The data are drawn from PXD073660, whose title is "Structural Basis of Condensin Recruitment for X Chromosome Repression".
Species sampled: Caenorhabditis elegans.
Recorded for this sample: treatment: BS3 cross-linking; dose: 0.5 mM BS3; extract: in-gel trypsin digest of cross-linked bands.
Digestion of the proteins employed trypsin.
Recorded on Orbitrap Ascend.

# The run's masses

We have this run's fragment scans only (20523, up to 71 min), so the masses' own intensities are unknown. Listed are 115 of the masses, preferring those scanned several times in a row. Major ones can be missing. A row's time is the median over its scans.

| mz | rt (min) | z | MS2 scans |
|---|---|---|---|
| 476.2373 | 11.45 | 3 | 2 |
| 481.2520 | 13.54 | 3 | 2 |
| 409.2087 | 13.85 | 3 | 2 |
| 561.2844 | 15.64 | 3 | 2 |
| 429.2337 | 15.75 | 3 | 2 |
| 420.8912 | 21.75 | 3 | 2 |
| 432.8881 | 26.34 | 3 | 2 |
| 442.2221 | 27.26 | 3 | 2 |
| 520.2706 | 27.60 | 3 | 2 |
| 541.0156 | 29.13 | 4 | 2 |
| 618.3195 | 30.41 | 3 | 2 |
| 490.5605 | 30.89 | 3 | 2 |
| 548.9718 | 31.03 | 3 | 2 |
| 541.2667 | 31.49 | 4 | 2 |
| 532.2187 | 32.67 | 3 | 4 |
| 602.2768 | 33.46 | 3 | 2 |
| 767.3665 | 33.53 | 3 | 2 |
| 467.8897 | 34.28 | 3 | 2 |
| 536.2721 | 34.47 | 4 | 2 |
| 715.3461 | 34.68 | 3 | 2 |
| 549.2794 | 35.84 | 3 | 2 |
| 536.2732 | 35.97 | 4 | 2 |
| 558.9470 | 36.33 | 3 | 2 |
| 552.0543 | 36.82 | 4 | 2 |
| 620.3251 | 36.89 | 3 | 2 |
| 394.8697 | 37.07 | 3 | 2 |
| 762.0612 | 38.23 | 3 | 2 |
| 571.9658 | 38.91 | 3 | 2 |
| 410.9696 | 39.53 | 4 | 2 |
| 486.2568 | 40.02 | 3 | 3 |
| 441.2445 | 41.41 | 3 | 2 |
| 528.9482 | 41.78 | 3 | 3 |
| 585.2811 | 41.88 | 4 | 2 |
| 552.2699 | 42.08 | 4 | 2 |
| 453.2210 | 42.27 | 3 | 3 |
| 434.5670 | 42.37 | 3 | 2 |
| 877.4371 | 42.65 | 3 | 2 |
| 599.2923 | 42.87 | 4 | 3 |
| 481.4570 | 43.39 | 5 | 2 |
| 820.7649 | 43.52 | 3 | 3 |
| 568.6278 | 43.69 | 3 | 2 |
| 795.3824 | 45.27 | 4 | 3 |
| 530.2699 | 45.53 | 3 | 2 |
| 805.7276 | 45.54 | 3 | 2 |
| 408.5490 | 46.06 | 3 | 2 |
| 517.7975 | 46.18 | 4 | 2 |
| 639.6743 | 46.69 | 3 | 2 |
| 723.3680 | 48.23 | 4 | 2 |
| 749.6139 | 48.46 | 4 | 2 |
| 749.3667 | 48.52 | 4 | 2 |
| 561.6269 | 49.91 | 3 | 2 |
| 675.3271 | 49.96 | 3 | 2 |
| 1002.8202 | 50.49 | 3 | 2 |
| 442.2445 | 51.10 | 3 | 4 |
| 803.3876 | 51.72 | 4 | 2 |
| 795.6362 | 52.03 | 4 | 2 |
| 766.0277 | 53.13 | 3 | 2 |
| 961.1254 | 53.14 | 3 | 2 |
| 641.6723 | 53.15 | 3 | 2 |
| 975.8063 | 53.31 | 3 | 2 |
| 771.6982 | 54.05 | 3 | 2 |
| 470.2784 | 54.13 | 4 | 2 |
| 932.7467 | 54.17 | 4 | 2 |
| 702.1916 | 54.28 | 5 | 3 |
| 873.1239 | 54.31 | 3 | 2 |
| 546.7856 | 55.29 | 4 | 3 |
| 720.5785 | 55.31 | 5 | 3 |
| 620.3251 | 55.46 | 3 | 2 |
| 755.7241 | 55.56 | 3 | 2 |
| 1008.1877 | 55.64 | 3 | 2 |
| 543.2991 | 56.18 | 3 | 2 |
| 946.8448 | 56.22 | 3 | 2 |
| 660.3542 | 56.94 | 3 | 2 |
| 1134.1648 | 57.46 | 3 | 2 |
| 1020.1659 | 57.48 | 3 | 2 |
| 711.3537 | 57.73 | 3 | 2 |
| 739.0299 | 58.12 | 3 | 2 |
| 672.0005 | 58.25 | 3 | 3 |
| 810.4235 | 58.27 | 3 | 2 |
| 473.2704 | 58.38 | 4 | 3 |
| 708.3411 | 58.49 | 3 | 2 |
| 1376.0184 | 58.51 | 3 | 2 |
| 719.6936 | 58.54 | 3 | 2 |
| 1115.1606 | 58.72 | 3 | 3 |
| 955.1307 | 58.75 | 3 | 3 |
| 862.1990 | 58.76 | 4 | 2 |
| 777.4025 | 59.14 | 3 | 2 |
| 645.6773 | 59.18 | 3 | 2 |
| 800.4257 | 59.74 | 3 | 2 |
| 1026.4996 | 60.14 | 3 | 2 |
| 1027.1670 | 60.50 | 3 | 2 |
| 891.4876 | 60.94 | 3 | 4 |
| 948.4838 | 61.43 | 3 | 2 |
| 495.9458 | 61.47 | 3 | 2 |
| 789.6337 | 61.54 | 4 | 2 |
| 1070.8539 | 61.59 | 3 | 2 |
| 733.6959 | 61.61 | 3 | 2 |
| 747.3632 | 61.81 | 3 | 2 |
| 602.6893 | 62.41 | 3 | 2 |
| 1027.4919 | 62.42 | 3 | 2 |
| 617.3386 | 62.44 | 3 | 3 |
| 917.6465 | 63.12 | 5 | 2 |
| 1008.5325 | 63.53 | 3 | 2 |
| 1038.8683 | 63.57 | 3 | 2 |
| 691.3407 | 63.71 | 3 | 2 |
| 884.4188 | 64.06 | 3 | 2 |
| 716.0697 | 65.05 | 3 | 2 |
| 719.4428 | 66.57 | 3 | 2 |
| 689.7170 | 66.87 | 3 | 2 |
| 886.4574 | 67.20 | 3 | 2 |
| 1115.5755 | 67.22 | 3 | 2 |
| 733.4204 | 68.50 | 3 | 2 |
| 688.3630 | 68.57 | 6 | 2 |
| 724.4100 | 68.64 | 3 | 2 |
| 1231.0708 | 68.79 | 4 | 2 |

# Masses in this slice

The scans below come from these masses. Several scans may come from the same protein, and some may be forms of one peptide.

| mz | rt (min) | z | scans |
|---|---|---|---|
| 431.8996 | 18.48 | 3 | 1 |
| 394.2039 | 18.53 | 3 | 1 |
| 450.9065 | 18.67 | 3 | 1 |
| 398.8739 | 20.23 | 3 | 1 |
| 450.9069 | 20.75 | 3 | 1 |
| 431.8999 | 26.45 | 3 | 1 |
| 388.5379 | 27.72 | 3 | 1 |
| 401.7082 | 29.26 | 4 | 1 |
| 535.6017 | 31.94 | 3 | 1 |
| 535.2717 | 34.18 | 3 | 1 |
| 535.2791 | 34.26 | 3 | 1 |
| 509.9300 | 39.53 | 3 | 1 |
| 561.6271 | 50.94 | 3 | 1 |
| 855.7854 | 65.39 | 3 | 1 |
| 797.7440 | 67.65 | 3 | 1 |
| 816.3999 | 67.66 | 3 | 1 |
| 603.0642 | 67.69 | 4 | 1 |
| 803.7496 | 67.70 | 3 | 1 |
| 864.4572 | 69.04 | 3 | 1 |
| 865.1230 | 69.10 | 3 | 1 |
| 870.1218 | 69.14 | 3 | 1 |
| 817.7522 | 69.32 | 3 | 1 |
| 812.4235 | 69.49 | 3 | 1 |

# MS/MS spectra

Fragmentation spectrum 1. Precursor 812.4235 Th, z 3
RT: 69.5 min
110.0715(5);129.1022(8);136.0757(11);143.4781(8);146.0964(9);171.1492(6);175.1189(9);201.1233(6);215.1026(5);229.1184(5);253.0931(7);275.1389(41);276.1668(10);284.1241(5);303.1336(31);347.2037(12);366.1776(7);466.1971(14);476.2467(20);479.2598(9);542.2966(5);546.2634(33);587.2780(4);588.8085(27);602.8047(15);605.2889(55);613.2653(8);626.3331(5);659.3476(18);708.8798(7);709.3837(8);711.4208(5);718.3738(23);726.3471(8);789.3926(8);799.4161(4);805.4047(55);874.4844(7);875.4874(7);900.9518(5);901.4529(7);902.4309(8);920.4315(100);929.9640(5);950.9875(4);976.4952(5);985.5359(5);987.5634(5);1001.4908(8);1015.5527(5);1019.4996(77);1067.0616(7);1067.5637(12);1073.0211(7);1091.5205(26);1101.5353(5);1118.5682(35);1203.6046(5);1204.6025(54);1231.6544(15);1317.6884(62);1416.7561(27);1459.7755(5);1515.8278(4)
Rank 1: (+26)-EFYFLIHDILVVDSLEEATR [85%]
From: Chromosome condensation protein dpy-27 (dpy-27, P48996)
Annotated peaks: {"imm. H": 110.0715, "imm. Y": 136.0757, "y1": 175.1189, "internal-SL": 201.1233, "internal-VD": 215.1026, "internal-DI": 229.1184, "internal-HD": 253.0931, "a2": 275.1389, "y2": 276.1668, "b2": 303.1336, "y3": 347.2037, "internal-IHD": 366.1776, "b3": 466.1971, "y4": 476.2467, "internal-LIHD": 479.2598, "b8^2+": 546.2634, "y5-H2O": 587.2780, "b9^2+": 602.8047, "y5": 605.2889, "b4": 613.2653, "b10^2+": 659.3476, "b11^2+": 708.8798, "b11^2+ M+1": 709.3837, "y6": 718.3738, "b5": 726.3471, "y7": 805.4047, "y8": 920.4315, "b7": 976.4952, "y17^2+": 985.5359, "y9-H2O": 1001.4908, "y9": 1019.4996, "y18^2+": 1067.0616, "y18^2+ M+1": 1067.5637, "b8": 1091.5205, "y10-NH3": 1101.5353, "y10": 1118.5682, "b9": 1204.6025, "y11": 1231.6544, "b10": 1317.6884, "b11": 1416.7561, "y13": 1459.7755, "b12": 1515.8278}

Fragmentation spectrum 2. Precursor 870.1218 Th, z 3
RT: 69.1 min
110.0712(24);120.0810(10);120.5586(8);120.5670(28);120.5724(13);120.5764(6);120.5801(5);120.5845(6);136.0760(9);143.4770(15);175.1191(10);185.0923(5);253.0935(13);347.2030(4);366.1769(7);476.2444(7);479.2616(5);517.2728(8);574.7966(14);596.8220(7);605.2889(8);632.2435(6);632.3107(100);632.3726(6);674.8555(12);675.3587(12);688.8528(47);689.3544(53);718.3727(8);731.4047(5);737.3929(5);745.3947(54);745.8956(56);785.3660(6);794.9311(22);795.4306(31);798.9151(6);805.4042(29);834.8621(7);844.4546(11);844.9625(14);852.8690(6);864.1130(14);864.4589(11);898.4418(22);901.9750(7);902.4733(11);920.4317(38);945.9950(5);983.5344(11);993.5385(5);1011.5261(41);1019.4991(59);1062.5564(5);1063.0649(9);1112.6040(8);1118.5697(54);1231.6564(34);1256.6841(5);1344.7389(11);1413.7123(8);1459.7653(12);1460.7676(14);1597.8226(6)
Rank 1: not identified

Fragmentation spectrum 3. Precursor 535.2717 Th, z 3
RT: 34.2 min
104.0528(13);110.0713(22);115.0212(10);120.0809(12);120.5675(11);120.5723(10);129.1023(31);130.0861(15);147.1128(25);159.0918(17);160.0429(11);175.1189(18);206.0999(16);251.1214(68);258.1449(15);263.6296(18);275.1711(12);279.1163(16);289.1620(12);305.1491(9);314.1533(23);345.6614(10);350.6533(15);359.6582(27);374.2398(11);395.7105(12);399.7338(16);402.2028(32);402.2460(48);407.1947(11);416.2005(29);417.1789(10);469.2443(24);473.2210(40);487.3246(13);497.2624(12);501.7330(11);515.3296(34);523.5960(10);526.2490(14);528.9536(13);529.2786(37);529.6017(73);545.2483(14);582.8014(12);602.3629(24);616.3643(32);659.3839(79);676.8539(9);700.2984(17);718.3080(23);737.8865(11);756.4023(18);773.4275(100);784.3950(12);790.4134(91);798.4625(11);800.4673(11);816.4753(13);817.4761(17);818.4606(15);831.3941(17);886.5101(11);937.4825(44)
Rank 1: HRYC(cam)TLNGSILNR [90%]
From: Chromosome condensation protein dpy-27 (dpy-27, P48996)
Annotated peaks: {"imm. H": 110.0713, "y1": 175.1189, "internal-GSI": 258.1449, "y2": 289.1620, "b5-H2O^2+": 350.6533, "b5^2+": 359.6582, "y3": 402.2460, "b6-H2O^2+": 407.1947, "b6^2+": 416.2005, "b7^2+": 473.2210, "b8^2+": 501.7330, "y4": 515.3296, "precursor-NH3^3+": 529.6017, "b9^2+": 545.2483, "y5": 602.3629, "y6": 659.3839, "b5-H2O": 700.2984, "b5": 718.3080, "y7-NH3": 756.4023, "y7": 773.4275, "b6": 831.3941, "y8": 886.5101}

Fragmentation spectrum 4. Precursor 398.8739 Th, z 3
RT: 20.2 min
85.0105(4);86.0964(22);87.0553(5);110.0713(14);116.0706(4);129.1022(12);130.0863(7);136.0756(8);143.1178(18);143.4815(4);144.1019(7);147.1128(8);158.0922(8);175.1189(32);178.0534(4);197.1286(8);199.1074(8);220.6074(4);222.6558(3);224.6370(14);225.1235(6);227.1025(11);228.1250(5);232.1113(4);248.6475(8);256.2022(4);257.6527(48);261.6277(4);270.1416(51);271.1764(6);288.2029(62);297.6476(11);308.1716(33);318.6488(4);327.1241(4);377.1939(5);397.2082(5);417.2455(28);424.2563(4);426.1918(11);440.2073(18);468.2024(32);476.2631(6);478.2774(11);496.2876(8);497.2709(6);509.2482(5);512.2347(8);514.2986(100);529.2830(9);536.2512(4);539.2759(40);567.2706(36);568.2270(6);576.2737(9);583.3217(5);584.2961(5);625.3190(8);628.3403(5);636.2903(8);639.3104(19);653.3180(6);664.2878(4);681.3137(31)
Rank 1: (cam)-IHC(cam)VNPEIR [50%] or IH(cam)C(cam)VNPEIR [25%]
From: Chromosome condensation protein dpy-27 (dpy-27, P48996), if the peptide is right
Annotated peaks (best match): {"imm. L/I": 86.0964, "imm. N": 87.0553, "imm. H": 110.0713, "a1": 143.1178, "y1-NH3": 158.0922, "y1": 175.1189, "internal-PE-CO": 199.1074, "internal-PE": 227.1025, "y4-H2O^2+": 248.6475, "y4^2+": 257.6527, "y2-NH3": 271.1764, "y2": 288.2029, "b2": 308.1716, "y3": 417.2455, "a3": 440.2073, "b3": 468.2024, "y4-H2O": 496.2876, "y4-NH3": 497.2709, "y4": 514.2986, "a4": 539.2759, "b4": 567.2706, "y5": 628.3403, "a5": 653.3180, "b5-NH3": 664.2878, "b5": 681.3137}

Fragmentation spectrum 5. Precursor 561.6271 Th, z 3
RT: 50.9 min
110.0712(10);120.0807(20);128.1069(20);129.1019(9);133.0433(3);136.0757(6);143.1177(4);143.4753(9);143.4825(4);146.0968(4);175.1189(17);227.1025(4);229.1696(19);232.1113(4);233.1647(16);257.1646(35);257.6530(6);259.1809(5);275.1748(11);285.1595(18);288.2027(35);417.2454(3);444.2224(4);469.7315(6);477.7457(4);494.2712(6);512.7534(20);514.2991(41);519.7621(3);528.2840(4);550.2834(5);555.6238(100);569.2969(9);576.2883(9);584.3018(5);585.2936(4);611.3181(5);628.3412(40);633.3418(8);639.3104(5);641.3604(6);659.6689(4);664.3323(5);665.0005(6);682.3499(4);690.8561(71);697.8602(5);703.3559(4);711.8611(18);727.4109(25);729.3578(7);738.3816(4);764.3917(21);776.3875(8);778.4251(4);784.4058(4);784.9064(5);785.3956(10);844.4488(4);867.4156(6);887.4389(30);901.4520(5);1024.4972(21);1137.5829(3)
Rank 1: (ac)-LFDKIHC(cam)VNPEIR [90%]
From: Chromosome condensation protein dpy-27 (dpy-27, P48996)
Annotated peaks: {"imm. H": 110.0712, "imm. F": 120.0807, "a1": 128.1069, "imm. C(cam)": 133.0433, "y1": 175.1189, "internal-PE": 227.1025, "y4^2+": 257.6530, "a2": 275.1748, "b2-H2O": 285.1595, "y2": 288.2027, "y3": 417.2454, "y7^2+": 444.2224, "b7-H2O^2+": 469.7315, "internal-DKIH": 494.2712, "y8^2+": 512.7534, "y4": 514.2991, "b8-NH3^2+": 519.7621, "b4-H2O": 528.2840, "precursor-H2O^3+": 555.6238, "y9^2+": 569.2969, "b9-H2O^2+": 576.2883, "b9^2+": 585.2936, "y5-NH3": 611.3181, "y5": 628.3412, "y10^2+": 633.3418, "b5-H2O": 641.3604, "y11-NH3^2+": 682.3499, "y11^2+": 690.8561, "y6": 727.4109, "y12^2+": 764.3917, "b6-H2O": 778.4251, "y7": 887.4389, "y8": 1024.4972, "y9": 1137.5829}

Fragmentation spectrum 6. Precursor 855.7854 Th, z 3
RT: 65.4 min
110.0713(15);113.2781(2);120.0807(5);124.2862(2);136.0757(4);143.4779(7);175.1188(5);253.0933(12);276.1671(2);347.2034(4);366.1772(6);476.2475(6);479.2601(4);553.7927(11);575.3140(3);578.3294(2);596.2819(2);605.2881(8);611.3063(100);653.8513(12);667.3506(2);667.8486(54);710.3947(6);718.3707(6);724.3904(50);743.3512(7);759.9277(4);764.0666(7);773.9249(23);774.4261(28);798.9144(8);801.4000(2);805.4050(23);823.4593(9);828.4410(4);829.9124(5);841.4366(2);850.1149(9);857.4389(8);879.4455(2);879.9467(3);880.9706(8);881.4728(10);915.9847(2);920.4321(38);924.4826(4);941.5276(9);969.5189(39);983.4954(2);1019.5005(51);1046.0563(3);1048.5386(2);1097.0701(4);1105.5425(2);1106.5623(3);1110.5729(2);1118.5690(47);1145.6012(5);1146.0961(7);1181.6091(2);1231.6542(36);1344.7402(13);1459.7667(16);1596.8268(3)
Compared with scan 1, this peptide measures about 130.09 Da heavier. The peaks in common include scan 1's y5, y6, y7, y8, y9, y10, y11 and y13. Moved by the same mass, divided by the ion's charge: scan 1's b3 to 596.2819 (b4 here), b4 to 743.3512 (b5 here), b8^2+ to 611.3063 (b9^2+ here), b9^2+ to 667.8486 (b10^2+ here), b10^2+ to 724.3904 (b11^2+ here).
Rank 1: REFYFLIHDILVVDSLEEATR [99%]
From: Chromosome condensation protein dpy-27 (dpy-27, P48996)
Annotated peaks: {"imm. H": 110.0713, "imm. F": 120.0807, "imm. Y": 136.0757, "y1": 175.1188, "internal-HD": 253.0933, "y2": 276.1671, "y3": 347.2034, "internal-IHD": 366.1772, "y4": 476.2475, "internal-LIHD": 479.2601, "b8^2+": 553.7927, "b4": 596.2819, "y5": 605.2881, "b9^2+": 611.3063, "b10^2+": 667.8486, "y6": 718.3707, "b11^2+": 724.3904, "b5": 743.3512, "b12^2+": 773.9249, "b12^2+ M+1": 774.4261, "y14^2+": 798.9144, "y7": 805.4050, "b13^2+": 823.4593, "precursor-NH3^3+": 850.1149, "b14^2+": 880.9706, "b14^2+ M+1": 881.4728, "y8": 920.4321, "b15^2+": 924.4826, "a7": 941.5276, "b7": 969.5189, "y9": 1019.5005, "y10": 1118.5690, "b19^2+": 1145.6012, "b19^2+ M+1": 1146.0961, "y11": 1231.6542, "y12": 1344.7402, "y13": 1459.7667, "y14": 1596.8268}

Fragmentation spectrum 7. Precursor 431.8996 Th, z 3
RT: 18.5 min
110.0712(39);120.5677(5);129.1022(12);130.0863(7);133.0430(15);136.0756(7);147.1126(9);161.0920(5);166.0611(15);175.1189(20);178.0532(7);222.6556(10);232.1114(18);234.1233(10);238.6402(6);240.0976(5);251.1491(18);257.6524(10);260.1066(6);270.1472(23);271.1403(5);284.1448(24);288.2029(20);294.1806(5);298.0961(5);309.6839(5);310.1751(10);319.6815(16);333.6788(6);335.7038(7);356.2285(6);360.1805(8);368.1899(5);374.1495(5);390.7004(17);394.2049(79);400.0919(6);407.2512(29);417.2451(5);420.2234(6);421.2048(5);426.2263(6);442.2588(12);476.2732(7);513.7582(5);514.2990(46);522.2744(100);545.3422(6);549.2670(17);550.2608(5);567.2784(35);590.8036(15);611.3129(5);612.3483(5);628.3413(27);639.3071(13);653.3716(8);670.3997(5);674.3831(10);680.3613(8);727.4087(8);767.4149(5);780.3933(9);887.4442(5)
Rank 1: IHC(cam)VNPEIRR [99%]
From: Chromosome condensation protein dpy-27 (dpy-27, P48996)
Annotated peaks: {"imm. H": 110.0712, "imm. C(cam)": 133.0430, "y1": 175.1189, "y3^2+": 222.6556, "b2": 251.1491, "y5^2+": 335.7038, "internal-C(cam)VN": 374.1495, "y9^3+": 394.2049, "precursor-NH3^3+": 426.2263, "y7^2+": 442.2588, "y8-NH3^2+": 513.7582, "y8^2+": 522.2744, "y9^2+": 590.8036, "y5-NH3": 653.3716, "y5": 670.3997, "y6-NH3": 767.4149}

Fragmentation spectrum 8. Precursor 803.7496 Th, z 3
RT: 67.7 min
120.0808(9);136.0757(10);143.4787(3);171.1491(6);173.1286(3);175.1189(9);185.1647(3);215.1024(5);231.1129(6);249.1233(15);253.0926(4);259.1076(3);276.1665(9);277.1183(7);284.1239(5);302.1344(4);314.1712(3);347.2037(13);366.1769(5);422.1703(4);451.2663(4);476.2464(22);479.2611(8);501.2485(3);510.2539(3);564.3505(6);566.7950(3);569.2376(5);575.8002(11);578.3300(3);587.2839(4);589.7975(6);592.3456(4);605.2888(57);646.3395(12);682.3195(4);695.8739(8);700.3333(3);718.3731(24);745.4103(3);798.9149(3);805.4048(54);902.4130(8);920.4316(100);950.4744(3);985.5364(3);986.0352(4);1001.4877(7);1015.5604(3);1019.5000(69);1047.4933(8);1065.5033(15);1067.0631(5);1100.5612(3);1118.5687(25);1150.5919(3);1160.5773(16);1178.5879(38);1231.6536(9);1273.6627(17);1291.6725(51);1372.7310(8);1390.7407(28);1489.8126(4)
Relative to scan 1, the neutral mass is about 26.02 Da lighter. The peaks in common include scan 1's y6, y7, y8, y9, y10, y11, y17^2+ and y18^2+. Moved by the same mass: scan 1's b2 to 277.1183, b5 to 700.3333, b7 to 950.4744, b8 to 1065.5033, b9 to 1178.5879.
Rank 1: EFYFLIHDILVVDSLEEATR [99%]
From: Chromosome condensation protein dpy-27 (dpy-27, P48996)
Annotated peaks: {"imm. F": 120.0808, "imm. Y": 136.0757, "y1": 175.1189, "internal-VD": 215.1024, "a2": 249.1233, "internal-HD": 253.0926, "b2-H2O": 259.1076, "y2": 276.1665, "b2": 277.1183, "internal-VDS-H2O": 284.1239, "internal-VDS": 302.1344, "internal-VVD": 314.1712, "y3": 347.2037, "internal-IHD": 366.1769, "b3-H2O": 422.1703, "y4": 476.2464, "internal-LIHD": 479.2611, "y9-H2O^2+": 501.2485, "y9^2+": 510.2539, "b4-H2O": 569.2376, "y5-H2O": 587.2839, "b9^2+": 589.7975, "y5": 605.2888, "b10^2+": 646.3395, "b5-H2O": 682.3195, "b11^2+": 695.8739, "b5": 700.3333, "y6": 718.3731, "b12^2+": 745.4103, "y14^2+": 798.9149, "y7": 805.4048, "y8-H2O": 902.4130, "y8": 920.4316, "b7": 950.4744, "y17^2+": 985.5364, "y17^2+ M+1": 986.0352, "y9-H2O": 1001.4877, "y9": 1019.5000, "b8-H2O": 1047.4933, "b8": 1065.5033, "y18^2+": 1067.0631, "y10-H2O": 1100.5612, "y10": 1118.5687, "a9": 1150.5919, "b9-H2O": 1160.5773, "b9": 1178.5879, "y11": 1231.6536, "b10-H2O": 1273.6627, "b10": 1291.6725, "b11-H2O": 1372.7310, "b11": 1390.7407, "b12": 1489.8126}

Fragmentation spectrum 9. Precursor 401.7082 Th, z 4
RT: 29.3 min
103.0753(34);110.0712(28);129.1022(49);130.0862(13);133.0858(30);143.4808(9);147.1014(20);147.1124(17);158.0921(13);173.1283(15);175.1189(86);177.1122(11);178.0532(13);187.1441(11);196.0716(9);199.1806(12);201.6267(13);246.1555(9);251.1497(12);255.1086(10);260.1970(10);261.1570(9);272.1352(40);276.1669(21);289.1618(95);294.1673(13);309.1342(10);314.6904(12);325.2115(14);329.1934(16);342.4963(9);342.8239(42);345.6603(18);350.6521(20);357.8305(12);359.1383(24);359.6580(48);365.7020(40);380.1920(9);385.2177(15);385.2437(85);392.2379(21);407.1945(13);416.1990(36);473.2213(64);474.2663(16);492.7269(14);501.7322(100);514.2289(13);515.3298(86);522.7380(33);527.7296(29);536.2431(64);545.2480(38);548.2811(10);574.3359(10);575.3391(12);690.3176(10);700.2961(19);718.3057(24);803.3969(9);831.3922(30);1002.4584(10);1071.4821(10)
Same neutral mass as scan 3, at another charge, but 5 min earlier. The peaks in common include scan 3's b6, b6^2+, b7^2+, b8^2+, b9^2+, y1, y2 and y4.
Rank 1: HRYC(cam)TLNGSILNR [99%]
From: Chromosome condensation protein dpy-27 (dpy-27, P48996)
Annotated peaks: {"imm. H": 110.0712, "y1-NH3": 158.0921, "y1": 175.1189, "y3^2+": 201.6267, "y2-NH3": 272.1352, "y2": 289.1618, "b2": 294.1673, "b4^2+": 309.1342, "b5-H2O^2+": 350.6521, "b5^2+": 359.6580, "y3-NH3": 385.2177, "b6-H2O^2+": 407.1945, "b6^2+": 416.1990, "b7^2+": 473.2213, "b8-H2O^2+": 492.7269, "b8^2+": 501.7322, "y4": 515.3298, "b9-H2O^2+": 536.2431, "b9^2+": 545.2480, "a5": 690.3176, "b5-H2O": 700.2961, "b5": 718.3057, "a6": 803.3969, "b6": 831.3922, "b8": 1002.4584, "b9-H2O": 1071.4821}

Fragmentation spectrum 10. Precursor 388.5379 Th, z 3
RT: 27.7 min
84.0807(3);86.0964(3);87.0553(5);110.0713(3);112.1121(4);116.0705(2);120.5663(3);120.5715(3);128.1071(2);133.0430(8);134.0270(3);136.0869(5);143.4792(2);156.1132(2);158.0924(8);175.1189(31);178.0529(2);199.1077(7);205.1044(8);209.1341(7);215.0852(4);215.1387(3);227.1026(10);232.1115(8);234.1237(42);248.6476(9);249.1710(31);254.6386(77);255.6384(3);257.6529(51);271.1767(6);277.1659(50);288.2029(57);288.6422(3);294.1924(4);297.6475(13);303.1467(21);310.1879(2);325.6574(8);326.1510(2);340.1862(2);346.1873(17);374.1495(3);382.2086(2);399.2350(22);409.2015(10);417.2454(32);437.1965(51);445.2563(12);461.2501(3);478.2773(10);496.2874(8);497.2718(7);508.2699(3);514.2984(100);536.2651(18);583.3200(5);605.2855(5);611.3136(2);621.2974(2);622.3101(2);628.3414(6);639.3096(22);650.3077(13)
Against scan 5, the neutral mass is about 519.27 Da lighter. The peaks in common include scan 5's y1, y2, y3, y4, y4^2+ and y5. Moved by the same mass, divided by the ion's charge: scan 5's b9^2+ to 325.6574 (b5^2+ here).
Rank 1: (+26)-IHC(cam)VNPEIR [90%]
From: Chromosome condensation protein dpy-27 (dpy-27, P48996)
Annotated peaks: {"imm. L/I": 86.0964, "imm. N": 87.0553, "imm. H": 110.0713, "a1": 112.1121, "imm. C(cam)": 133.0430, "y1-NH3": 158.0924, "y1": 175.1189, "internal-PE-CO": 199.1077, "internal-PE": 227.1026, "y4-H2O^2+": 248.6476, "a2": 249.1710, "y4^2+": 257.6529, "y2-NH3": 271.1767, "b2": 277.1659, "y2": 288.2029, "b5^2+": 325.6574, "internal-PEI": 340.1862, "internal-C(cam)VN": 374.1495, "y3-H2O": 399.2350, "a3": 409.2015, "y3": 417.2454, "b3": 437.1965, "y4-H2O": 496.2874, "y4-NH3": 497.2718, "a4": 508.2699, "y4": 514.2984, "b4": 536.2651, "y5-NH3": 611.3136, "a5": 622.3101, "y5": 628.3414, "b5": 650.3077}

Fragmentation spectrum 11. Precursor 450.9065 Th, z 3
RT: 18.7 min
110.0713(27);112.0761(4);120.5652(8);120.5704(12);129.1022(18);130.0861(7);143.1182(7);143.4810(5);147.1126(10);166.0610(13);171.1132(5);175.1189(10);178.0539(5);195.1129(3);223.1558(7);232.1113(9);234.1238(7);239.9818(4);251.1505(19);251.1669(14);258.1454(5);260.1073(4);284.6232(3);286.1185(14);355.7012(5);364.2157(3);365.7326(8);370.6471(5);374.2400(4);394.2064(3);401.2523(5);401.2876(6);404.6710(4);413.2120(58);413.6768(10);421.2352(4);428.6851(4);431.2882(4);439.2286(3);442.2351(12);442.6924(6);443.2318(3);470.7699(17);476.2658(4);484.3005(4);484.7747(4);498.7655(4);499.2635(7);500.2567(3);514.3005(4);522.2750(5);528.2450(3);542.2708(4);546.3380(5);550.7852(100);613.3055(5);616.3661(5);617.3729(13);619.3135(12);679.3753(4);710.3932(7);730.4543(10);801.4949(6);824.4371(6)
Rank 1: IHC(cam)VNPE(cam)IRR [45%]
From: Chromosome condensation protein dpy-27 (dpy-27, P48996), if the peptide is right
Annotated peaks: {"imm. H": 110.0713, "y1": 175.1189, "a2": 223.1558, "b2": 251.1505, "y5-NH3^2+": 355.7012, "y5^2+": 364.2157, "y9^3+": 413.2120, "y6^2+": 421.2352, "y7^2+": 470.7699, "y8-NH3^2+": 542.2708, "y8^2+": 550.7852, "y9^2+": 619.3135, "y5-NH3": 710.3932, "y6-NH3": 824.4371}

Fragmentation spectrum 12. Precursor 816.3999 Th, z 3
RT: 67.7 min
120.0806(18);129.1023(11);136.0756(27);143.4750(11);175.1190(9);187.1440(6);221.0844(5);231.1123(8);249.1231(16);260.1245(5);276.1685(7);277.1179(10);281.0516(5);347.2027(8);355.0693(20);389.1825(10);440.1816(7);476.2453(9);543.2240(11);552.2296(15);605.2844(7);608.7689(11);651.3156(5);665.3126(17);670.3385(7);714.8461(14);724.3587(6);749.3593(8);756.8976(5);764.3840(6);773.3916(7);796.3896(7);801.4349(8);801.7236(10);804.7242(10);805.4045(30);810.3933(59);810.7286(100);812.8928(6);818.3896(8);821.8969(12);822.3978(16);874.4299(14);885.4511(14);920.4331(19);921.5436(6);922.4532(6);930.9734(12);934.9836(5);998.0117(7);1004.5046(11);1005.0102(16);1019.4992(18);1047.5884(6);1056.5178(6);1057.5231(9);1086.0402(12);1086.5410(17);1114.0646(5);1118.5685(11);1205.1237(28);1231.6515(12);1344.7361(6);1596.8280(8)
Relative to scan 8, this peptide measures about 37.95 Da heavier. The peaks in common include that scan's y3, y4, y5, y7, y8, y9, y10 and y11. Moved by the same mass, divided by the ion's charge: that scan's b9^2+ to 608.7689, b10^2+ to 665.3126, b11^2+ to 714.8461, b12^2+ to 764.3840, y17^2+ to 1004.5046.
Rank 1: EFYFLIHDILVVDSLEEATR with a calcium ion in place of two protons (+37.947 Da); the site is not settled [90%]
From: Chromosome condensation protein dpy-27 (dpy-27, P48996)
Annotated peaks: {"imm. F": 120.0806, "imm. Y": 136.0756, "y1": 175.1190, "a2": 249.1231, "y2": 276.1685, "b2": 277.1179, "y3": 347.2027, "b3": 440.1816, "y4": 476.2453, "b8-H2O^2+": 543.2240, "b8^2+": 552.2296, "y5": 605.2844, "b9^2+": 608.7689, "b10^2+": 665.3126, "b11^2+": 714.8461, "y18^3+": 724.3587, "y13^2+": 749.3593, "b12^2+": 764.3840, "y7": 805.4045, "precursor-H2O^3+": 810.3933, "precursor-NH3^3+": 810.7286, "b13-H2O^2+": 812.8928, "b13^2+": 821.8969, "b13^2+ M+1": 822.3978, "y15^2+": 874.4299, "y8": 920.4331, "y16-NH3^2+": 922.4532, "y16^2+": 930.9734, "y17^2+": 1004.5046, "y17^2+ M+1": 1005.0102, "y9": 1019.4992, "y18^2+": 1086.0402, "y18^2+ M+1": 1086.5410, "y10": 1118.5685, "y11": 1231.6515, "y12": 1344.7361}

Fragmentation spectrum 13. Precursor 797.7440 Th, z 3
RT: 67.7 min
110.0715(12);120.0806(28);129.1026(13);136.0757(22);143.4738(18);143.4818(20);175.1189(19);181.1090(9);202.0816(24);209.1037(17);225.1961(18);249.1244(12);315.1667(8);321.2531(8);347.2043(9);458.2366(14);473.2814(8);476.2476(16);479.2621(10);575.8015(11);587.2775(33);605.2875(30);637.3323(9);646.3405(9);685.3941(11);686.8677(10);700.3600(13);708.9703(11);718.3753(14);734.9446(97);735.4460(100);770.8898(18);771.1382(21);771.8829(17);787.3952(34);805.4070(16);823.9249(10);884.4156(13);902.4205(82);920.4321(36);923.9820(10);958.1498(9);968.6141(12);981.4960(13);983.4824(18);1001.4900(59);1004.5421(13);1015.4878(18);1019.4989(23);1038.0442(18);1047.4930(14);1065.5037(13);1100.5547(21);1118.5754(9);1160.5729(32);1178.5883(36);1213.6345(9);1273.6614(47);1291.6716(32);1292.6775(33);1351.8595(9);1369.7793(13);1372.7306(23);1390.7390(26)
Rank 1: not identified

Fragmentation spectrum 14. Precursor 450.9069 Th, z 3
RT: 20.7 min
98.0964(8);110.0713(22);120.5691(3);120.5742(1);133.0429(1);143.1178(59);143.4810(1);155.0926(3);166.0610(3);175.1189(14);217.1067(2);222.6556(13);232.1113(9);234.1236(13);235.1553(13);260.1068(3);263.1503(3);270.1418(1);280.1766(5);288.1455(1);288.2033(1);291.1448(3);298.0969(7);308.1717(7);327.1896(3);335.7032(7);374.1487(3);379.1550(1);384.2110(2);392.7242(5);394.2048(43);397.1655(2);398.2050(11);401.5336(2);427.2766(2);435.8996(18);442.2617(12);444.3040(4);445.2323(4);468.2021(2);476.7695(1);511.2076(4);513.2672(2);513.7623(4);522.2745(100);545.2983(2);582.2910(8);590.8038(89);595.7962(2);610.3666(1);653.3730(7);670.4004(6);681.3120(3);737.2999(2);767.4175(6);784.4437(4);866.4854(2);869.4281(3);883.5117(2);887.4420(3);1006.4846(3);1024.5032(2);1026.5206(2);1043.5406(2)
Against scan 7, this peptide measures about 57.02 Da heavier. Recurring here: that scan's y1, y3^2+, y5, y5^2+, y7^2+, y8^2+, y9^2+ and y9^3+. Moved by the same mass: that scan's b2 to 308.1717.
Rank 1: (cam)-IHC(cam)VNPEIRR [85%]
From: Chromosome condensation protein dpy-27 (dpy-27, P48996)
Annotated peaks: {"imm. H": 110.0713, "imm. C(cam)": 133.0429, "a1": 143.1178, "y1": 175.1189, "y3^2+": 222.6556, "internal-C(cam)V-CO": 232.1113, "internal-C(cam)V": 260.1068, "a2": 280.1766, "internal-HC(cam)": 298.0969, "b2": 308.1717, "y5-NH3^2+": 327.1896, "y5^2+": 335.7032, "internal-C(cam)VN": 374.1487, "y6-NH3^2+": 384.2110, "y6^2+": 392.7242, "y9^3+": 394.2048, "internal-HC(cam)V": 397.1655, "y3-NH3": 427.2766, "y7^2+": 442.2617, "y3": 444.3040, "precursor-NH3^3+": 445.2323, "b3": 468.2021, "internal-HC(cam)VN": 511.2076, "y8-H2O^2+": 513.2672, "y8-NH3^2+": 513.7623, "y8^2+": 522.2745, "y9-NH3^2+": 582.2910, "y9^2+": 590.8038, "y5-NH3": 653.3730, "y5": 670.4004, "b5": 681.3120, "y6-NH3": 767.4175, "y6": 784.4437, "y7-NH3": 866.4854, "y7": 883.5117, "y8-NH3": 1026.5206, "y8": 1043.5406}

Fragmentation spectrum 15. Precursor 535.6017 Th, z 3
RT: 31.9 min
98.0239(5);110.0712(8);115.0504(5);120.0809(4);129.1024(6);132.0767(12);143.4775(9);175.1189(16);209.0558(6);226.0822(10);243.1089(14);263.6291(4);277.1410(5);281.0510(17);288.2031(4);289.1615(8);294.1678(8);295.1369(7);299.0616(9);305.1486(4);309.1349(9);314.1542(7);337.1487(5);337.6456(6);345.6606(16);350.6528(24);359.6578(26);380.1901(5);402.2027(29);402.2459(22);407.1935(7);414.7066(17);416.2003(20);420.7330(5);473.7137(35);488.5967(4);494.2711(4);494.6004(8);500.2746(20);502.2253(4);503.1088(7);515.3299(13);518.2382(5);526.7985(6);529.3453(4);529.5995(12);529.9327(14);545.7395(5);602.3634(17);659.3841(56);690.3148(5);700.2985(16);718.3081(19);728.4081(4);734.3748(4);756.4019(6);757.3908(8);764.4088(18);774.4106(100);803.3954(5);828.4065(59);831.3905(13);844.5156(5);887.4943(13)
Relative to scan 9, this peptide measures about 0.98 Da heavier. The peaks in common include scan 9's b4^2+, b5, b5^2+, b6, b6^2+, y1, y2 and y4. Moved by the same mass, divided by the ion's charge: that scan's b7^2+ to 473.7137, b8^2+ to 502.2253, b9^2+ to 545.7395.
Rank 1: HRYC(cam)TLN(deam)GSILNR [99%]
From: Chromosome condensation protein dpy-27 (dpy-27, P48996)
Annotated peaks: {"imm. H": 110.0712, "y1": 175.1189, "b2-NH3": 277.1410, "y2": 289.1615, "b2": 294.1678, "b4^2+": 309.1349, "b5-H2O^2+": 350.6528, "b5^2+": 359.6578, "y3": 402.2459, "b6-H2O^2+": 407.1935, "b6^2+": 416.2003, "b7^2+": 473.7137, "b8^2+": 502.2253, "y4": 515.3299, "precursor-H2O^3+": 529.5995, "precursor-NH3^3+": 529.9327, "b9^2+": 545.7395, "y5": 602.3634, "y6": 659.3841, "a5": 690.3148, "b5-H2O": 700.2985, "b5": 718.3081, "y12^2+": 734.3748, "y7-H2O": 756.4019, "y7-NH3": 757.3908, "y7": 774.4106, "a6": 803.3954, "b6": 831.3905, "y8": 887.4943}

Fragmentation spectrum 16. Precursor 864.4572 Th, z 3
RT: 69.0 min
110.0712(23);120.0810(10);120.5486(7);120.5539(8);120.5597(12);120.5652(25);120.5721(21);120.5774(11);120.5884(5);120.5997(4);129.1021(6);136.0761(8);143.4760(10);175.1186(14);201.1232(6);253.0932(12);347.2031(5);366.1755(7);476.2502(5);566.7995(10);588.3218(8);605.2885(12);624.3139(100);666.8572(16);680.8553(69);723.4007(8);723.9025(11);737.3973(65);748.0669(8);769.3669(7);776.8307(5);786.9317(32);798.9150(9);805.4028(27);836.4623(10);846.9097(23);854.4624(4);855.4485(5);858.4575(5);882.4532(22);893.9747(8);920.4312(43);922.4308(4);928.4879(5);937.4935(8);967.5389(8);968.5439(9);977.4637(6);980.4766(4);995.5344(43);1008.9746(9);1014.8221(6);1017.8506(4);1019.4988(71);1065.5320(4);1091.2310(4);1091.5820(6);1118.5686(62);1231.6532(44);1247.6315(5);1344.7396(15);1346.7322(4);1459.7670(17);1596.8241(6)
Rank 1: no reliable match

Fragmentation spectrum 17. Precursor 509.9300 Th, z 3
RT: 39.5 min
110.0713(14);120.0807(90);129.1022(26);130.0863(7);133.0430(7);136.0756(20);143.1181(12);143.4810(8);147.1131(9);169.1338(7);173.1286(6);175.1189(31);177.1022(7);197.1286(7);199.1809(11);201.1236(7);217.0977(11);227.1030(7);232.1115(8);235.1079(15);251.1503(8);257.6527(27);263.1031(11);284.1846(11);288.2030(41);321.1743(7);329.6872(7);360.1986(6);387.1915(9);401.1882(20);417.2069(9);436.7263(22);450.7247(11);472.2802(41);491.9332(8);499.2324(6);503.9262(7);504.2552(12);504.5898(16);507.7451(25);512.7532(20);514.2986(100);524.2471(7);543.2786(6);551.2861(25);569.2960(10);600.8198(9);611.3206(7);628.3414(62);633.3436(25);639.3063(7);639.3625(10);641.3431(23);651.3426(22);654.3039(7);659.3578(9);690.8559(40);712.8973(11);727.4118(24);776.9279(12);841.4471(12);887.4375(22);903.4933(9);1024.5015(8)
Compared with scan 5, the neutral mass is about 155.09 Da lighter. Recurring here: that scan's y5, y6, y7, y8, y8^2+, y9^2+, y10^2+ and y11^2+. Shifted by that mass, divided by the ion's charge: that scan's b9^2+ to 507.7451 (b8^2+ here).
Rank 1: FDKIHC(cam)VNPEIR [99%]
From: Chromosome condensation protein dpy-27 (dpy-27, P48996)
Annotated peaks: {"imm. H": 110.0713, "imm. F": 120.0807, "imm. C(cam)": 133.0430, "y1": 175.1189, "internal-PE": 227.1030, "a2": 235.1079, "internal-IH": 251.1503, "y4^2+": 257.6527, "b2": 263.1031, "y2": 288.2030, "b5^2+": 321.1743, "b6^2+": 401.1882, "b7^2+": 450.7247, "b8-NH3^2+": 499.2324, "precursor-H2O^3+": 503.9262, "precursor-NH3^3+": 504.2552, "precursor-NH3^3+ M+1": 504.5898, "b8^2+": 507.7451, "y8^2+": 512.7532, "y4": 514.2986, "y9^2+": 569.2960, "y5-NH3": 611.3206, "y5": 628.3414, "y10^2+": 633.3436, "b5": 641.3431, "y11^2+": 690.8559, "y6": 727.4118, "y7": 887.4375, "y8": 1024.5015}

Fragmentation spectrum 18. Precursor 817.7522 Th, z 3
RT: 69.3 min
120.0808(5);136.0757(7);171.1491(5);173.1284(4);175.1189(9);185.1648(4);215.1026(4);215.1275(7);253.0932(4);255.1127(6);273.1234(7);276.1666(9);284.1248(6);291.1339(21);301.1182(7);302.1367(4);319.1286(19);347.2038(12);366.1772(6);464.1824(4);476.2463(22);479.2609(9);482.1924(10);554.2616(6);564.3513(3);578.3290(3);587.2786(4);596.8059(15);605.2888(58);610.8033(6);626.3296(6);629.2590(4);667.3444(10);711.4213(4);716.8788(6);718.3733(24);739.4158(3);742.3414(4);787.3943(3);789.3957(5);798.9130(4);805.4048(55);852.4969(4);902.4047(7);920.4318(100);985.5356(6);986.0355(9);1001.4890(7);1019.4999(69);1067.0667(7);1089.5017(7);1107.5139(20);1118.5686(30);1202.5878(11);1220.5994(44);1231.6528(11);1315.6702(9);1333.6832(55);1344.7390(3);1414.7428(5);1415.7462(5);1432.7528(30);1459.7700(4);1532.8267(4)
Against scan 8, this peptide measures about 42.01 Da heavier. Recurring here: scan 8's y7, y8, y9, y10, y11, y14^2+, y17^2+ and y18^2+. Moved by the same mass, divided by the ion's charge: that scan's b2 to 319.1286, b5 to 742.3414, b8 to 1107.5139, b9 to 1220.5994, b9^2+ to 610.8033.
Rank 1: (ac)-EFYFLIHDILVVDSLEEATR [55%]
From: Chromosome condensation protein dpy-27 (dpy-27, P48996), if the peptide is right
Annotated peaks: {"imm. F": 120.0808, "imm. Y": 136.0757, "y1": 175.1189, "internal-VD": 215.1026, "internal-HD": 253.0932, "y2": 276.1666, "internal-VDS-H2O": 284.1248, "a2": 291.1339, "b2-H2O": 301.1182, "internal-VDS": 302.1367, "b2": 319.1286, "y3": 347.2038, "internal-IHD": 366.1772, "b3-H2O": 464.1824, "y4": 476.2463, "internal-LIHD": 479.2609, "b3": 482.1924, "b8^2+": 554.2616, "y5-H2O": 587.2786, "y5": 605.2888, "b9^2+": 610.8033, "b4": 629.2590, "b10^2+": 667.3444, "b11^2+": 716.8788, "y6": 718.3733, "b5": 742.3414, "y7-H2O": 787.3943, "y14^2+": 798.9130, "y7": 805.4048, "y8": 920.4318, "y17^2+": 985.5356, "y17^2+ M+1": 986.0355, "y9-H2O": 1001.4890, "y9": 1019.4999, "y18^2+": 1067.0667, "b8-H2O": 1089.5017, "b8": 1107.5139, "y10": 1118.5686, "b9-H2O": 1202.5878, "b9": 1220.5994, "y11": 1231.6528, "b10-H2O": 1315.6702, "b10": 1333.6832, "y12": 1344.7390, "b11-H2O": 1414.7428, "b11-H2O M+1": 1415.7462, "b11": 1432.7528, "y13": 1459.7700}

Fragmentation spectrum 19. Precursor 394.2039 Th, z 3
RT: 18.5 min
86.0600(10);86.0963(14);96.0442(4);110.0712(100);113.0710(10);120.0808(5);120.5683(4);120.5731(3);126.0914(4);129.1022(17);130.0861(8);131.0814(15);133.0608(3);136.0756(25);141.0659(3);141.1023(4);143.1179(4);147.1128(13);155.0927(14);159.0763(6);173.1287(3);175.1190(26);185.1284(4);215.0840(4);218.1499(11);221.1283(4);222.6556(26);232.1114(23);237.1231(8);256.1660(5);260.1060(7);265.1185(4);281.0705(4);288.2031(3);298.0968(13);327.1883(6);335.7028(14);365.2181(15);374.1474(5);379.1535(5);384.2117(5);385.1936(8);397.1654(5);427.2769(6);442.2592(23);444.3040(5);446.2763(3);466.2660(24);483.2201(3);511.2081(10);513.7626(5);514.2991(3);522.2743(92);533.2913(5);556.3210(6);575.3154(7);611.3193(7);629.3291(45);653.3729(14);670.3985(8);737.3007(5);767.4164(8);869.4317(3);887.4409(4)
Compared with scan 7, the neutral mass is about 113.09 Da lighter. Recurring here: that scan's y1, y3^2+, y5, y5^2+, y7^2+ and y8^2+.
Rank 1: HC(cam)VNPEIRR [99%]
From: Chromosome condensation protein dpy-27 (dpy-27, P48996)
Annotated peaks: {"imm. L/I": 86.0963, "imm. H": 110.0712, "y1": 175.1190, "y3^2+": 222.6556, "internal-C(cam)V-CO": 232.1114, "internal-C(cam)V": 260.1060, "b2": 298.0968, "y5-NH3^2+": 327.1883, "y5^2+": 335.7028, "internal-C(cam)VN": 374.1474, "b3-H2O": 379.1535, "y6-NH3^2+": 384.2117, "b3": 397.1654, "y3-NH3": 427.2769, "y7^2+": 442.2592, "y3": 444.3040, "b4": 511.2081, "y8-NH3^2+": 513.7626, "y8^2+": 522.2743, "y4-NH3": 556.3210, "y5-NH3": 653.3729, "y5": 670.3985, "b6": 737.3007, "y6-NH3": 767.4164}

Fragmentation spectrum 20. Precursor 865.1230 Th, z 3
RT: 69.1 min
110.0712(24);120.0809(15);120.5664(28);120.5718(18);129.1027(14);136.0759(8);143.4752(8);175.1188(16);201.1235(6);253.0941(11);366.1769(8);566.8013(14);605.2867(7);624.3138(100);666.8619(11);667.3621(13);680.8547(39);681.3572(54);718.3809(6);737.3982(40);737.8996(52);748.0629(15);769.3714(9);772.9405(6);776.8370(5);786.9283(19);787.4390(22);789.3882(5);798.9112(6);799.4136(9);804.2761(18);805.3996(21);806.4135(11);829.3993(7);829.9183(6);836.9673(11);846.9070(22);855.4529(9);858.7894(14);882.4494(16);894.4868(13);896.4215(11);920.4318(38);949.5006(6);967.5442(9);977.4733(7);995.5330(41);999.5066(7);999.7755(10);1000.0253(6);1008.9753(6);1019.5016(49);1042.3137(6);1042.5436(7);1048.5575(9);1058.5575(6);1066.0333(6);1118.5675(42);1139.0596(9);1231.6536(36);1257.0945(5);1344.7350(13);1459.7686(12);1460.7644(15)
Relative to scan 6, the neutral mass is about 28.01 Da heavier. Shared peaks include that scan's y7, y8, y9, y10, y11, y12, y13 and y14^2+.
Rank 1: (me2)-REFYFLIHDILVVDSLEEATR [85%]
From: Chromosome condensation protein dpy-27 (dpy-27, P48996)
Annotated peaks: {"imm. H": 110.0712, "imm. F": 120.0809, "imm. Y": 136.0759, "y1": 175.1188, "internal-IHD": 366.1769, "y5": 605.2867, "b4": 624.3138, "y6": 718.3809, "y14^2+": 798.9112, "y14^2+ M+1": 799.4136, "y7": 805.3996, "y15^2+": 855.4529, "y8": 920.4318, "y9": 1019.5016, "y18-NH3^2+": 1058.5575, "y10": 1118.5675, "y11": 1231.6536, "y12": 1344.7350, "y13": 1459.7686, "y13 M+1": 1460.7644}

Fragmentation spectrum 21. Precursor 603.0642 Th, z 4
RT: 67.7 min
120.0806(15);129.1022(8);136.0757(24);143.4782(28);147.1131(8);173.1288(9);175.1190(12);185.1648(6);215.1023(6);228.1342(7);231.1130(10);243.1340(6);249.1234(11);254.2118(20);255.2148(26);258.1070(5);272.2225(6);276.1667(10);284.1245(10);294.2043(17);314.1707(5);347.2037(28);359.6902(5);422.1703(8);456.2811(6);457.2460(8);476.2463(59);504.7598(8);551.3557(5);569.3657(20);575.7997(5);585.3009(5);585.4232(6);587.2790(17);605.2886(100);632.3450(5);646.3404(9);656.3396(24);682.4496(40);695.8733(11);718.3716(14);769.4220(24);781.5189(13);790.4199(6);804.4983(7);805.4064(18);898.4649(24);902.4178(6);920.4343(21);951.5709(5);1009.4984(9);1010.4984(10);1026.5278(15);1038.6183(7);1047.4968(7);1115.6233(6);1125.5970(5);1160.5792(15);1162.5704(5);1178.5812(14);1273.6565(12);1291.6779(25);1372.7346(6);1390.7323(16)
Same neutral mass as scan 8, at another charge and at about the same time. Recurring here: scan 8's y1, y2, y3, y4, y5, y6, y7 and y8.
Rank 1: EFYFLIHDILVVDSLEEATR [99%]
From: Chromosome condensation protein dpy-27 (dpy-27, P48996)
Annotated peaks: {"imm. F": 120.0806, "imm. Y": 136.0757, "y1": 175.1190, "internal-VD": 215.1023, "internal-LE": 243.1340, "a2": 249.1234, "y2": 276.1667, "internal-VVD": 314.1707, "y3": 347.2037, "y6^2+": 359.6902, "b3-H2O": 422.1703, "y4": 476.2463, "y5-H2O": 587.2790, "y5": 605.2886, "b10^2+": 646.3404, "b11^2+": 695.8733, "y6": 718.3716, "y7": 805.4064, "y8-H2O": 902.4178, "y8": 920.4343, "b8-H2O": 1047.4968, "b9-H2O": 1160.5792, "b9": 1178.5812, "b10-H2O": 1273.6565, "b10": 1291.6779, "b11-H2O": 1372.7346, "b11": 1390.7323}

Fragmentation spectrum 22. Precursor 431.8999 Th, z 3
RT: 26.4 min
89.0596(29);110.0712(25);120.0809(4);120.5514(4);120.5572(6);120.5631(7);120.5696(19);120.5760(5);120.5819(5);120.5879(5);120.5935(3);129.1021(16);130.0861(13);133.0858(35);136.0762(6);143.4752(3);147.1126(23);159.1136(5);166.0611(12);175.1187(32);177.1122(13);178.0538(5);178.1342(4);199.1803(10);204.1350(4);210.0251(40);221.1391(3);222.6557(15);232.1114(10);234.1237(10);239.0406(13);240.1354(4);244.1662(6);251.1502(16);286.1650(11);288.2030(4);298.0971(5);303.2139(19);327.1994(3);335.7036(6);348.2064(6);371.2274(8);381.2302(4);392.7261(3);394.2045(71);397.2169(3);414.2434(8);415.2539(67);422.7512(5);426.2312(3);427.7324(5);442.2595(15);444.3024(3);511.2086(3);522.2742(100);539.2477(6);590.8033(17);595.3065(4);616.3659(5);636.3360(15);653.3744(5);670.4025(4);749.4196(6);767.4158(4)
The same precursor as scan 7, but 8 min later. Recurring here: scan 7's y1, y3^2+, y5, y5^2+, y7^2+, y8^2+, y9^2+ and y9^3+.
Rank 1: IHC(cam)VNPEIRR [99%]
From: Chromosome condensation protein dpy-27 (dpy-27, P48996)
Annotated peaks: {"imm. H": 110.0712, "y1": 175.1187, "y3^2+": 222.6557, "b2": 251.1502, "y5^2+": 335.7036, "y6^2+": 392.7261, "y9^3+": 394.2045, "y7^2+": 442.2595, "y3": 444.3024, "internal-HC(cam)VN": 511.2086, "y8^2+": 522.2742, "y9^2+": 590.8033, "y5-NH3": 653.3744, "y5": 670.4025, "y6-NH3": 767.4158}

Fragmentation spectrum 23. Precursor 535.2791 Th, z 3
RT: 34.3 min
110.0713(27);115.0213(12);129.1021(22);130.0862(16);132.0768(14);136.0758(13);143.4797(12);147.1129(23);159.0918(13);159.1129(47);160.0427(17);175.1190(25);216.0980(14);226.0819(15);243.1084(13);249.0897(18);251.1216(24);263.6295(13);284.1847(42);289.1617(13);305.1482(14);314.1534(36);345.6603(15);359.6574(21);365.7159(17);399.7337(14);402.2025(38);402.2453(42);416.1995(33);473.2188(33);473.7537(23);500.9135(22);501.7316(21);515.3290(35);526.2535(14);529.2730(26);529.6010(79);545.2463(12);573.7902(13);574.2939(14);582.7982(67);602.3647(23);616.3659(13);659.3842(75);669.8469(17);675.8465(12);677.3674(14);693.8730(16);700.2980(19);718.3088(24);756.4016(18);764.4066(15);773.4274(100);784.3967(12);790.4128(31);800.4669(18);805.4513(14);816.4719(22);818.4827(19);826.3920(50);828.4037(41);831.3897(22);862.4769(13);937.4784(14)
The same neutral mass as scan 9, in a different charge state, but 5 min later. Recurring here: scan 9's b6, b6^2+, b7^2+, b8^2+, b9^2+, y1, y2 and y4.
Rank 1: HRYC(cam)TLNGSILNR [90%]
From: Chromosome condensation protein dpy-27 (dpy-27, P48996)
Annotated peaks: {"imm. H": 110.0713, "imm. Y": 136.0758, "y1": 175.1190, "y2": 289.1617, "b5^2+": 359.6574, "y3": 402.2453, "b6^2+": 416.1995, "b7^2+": 473.2188, "b8^2+": 501.7316, "y4": 515.3290, "precursor-H2O^3+": 529.2730, "precursor-NH3^3+": 529.6010, "b9^2+": 545.2463, "y10^2+": 574.2939, "y5": 602.3647, "y6": 659.3842, "b5-H2O": 700.2980, "b5": 718.3088, "y7-NH3": 756.4016, "y7": 773.4274, "b6": 831.3897}

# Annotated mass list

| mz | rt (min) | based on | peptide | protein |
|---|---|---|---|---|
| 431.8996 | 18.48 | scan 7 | IHC(cam)VNPEIRR | dpy-27 |
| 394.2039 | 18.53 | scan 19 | HC(cam)VNPEIRR | dpy-27 |
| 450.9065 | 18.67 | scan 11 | IHC(cam)VNPE(cam)IRR (only a guess) | dpy-27, if the peptide is right |
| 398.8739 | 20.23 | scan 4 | (cam)-IHC(cam)VNPEIR (only a guess) | dpy-27, if the peptide is right |
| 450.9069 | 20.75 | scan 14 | (cam)-IHC(cam)VNPEIRR | dpy-27 |
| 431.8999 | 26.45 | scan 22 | IHC(cam)VNPEIRR | dpy-27 |
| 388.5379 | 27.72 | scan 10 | (+26)-IHC(cam)VNPEIR | dpy-27 |
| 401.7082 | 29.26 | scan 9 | HRYC(cam)TLNGSILNR | dpy-27 |
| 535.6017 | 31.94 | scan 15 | HRYC(cam)TLN(deam)GSILNR | dpy-27 |
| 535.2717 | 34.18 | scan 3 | HRYC(cam)TLNGSILNR | dpy-27 |
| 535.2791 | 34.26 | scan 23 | HRYC(cam)TLNGSILNR | dpy-27 |
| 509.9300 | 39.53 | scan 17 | FDKIHC(cam)VNPEIR | dpy-27 |
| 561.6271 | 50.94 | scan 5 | (ac)-LFDKIHC(cam)VNPEIR | dpy-27 |
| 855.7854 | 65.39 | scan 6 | REFYFLIHDILVVDSLEEATR | dpy-27 |
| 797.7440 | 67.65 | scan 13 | unknown | - |
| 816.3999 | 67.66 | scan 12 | EFYFLIHDILVVDSLEEATR plus a calcium ion in place of two protons (+37.947 Da), site not determined | dpy-27 |
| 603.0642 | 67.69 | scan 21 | EFYFLIHDILVVDSLEEATR | dpy-27 |
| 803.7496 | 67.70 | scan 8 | EFYFLIHDILVVDSLEEATR | dpy-27 |
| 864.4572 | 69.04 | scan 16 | unknown | - |
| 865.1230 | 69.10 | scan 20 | (me2)-REFYFLIHDILVVDSLEEATR | dpy-27 |
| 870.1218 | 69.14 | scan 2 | unknown | - |
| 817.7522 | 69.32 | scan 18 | (ac)-EFYFLIHDILVVDSLEEATR (uncertain) | dpy-27, if the peptide is right |
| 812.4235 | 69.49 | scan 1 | (+26)-EFYFLIHDILVVDSLEEATR | dpy-27 |

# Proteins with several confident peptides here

- Scans 1, 3, 5, 6, 7, 8, 9, 10, 12, 14, 15, 17, 19, 20, 21, 22 and 23: 8 peptides of Chromosome condensation protein dpy-27 (dpy-27, P48996). These scans cover residues 702-735 and 744-756 of its 1469 residues. Scans 4, 11 and 18 may belong here too.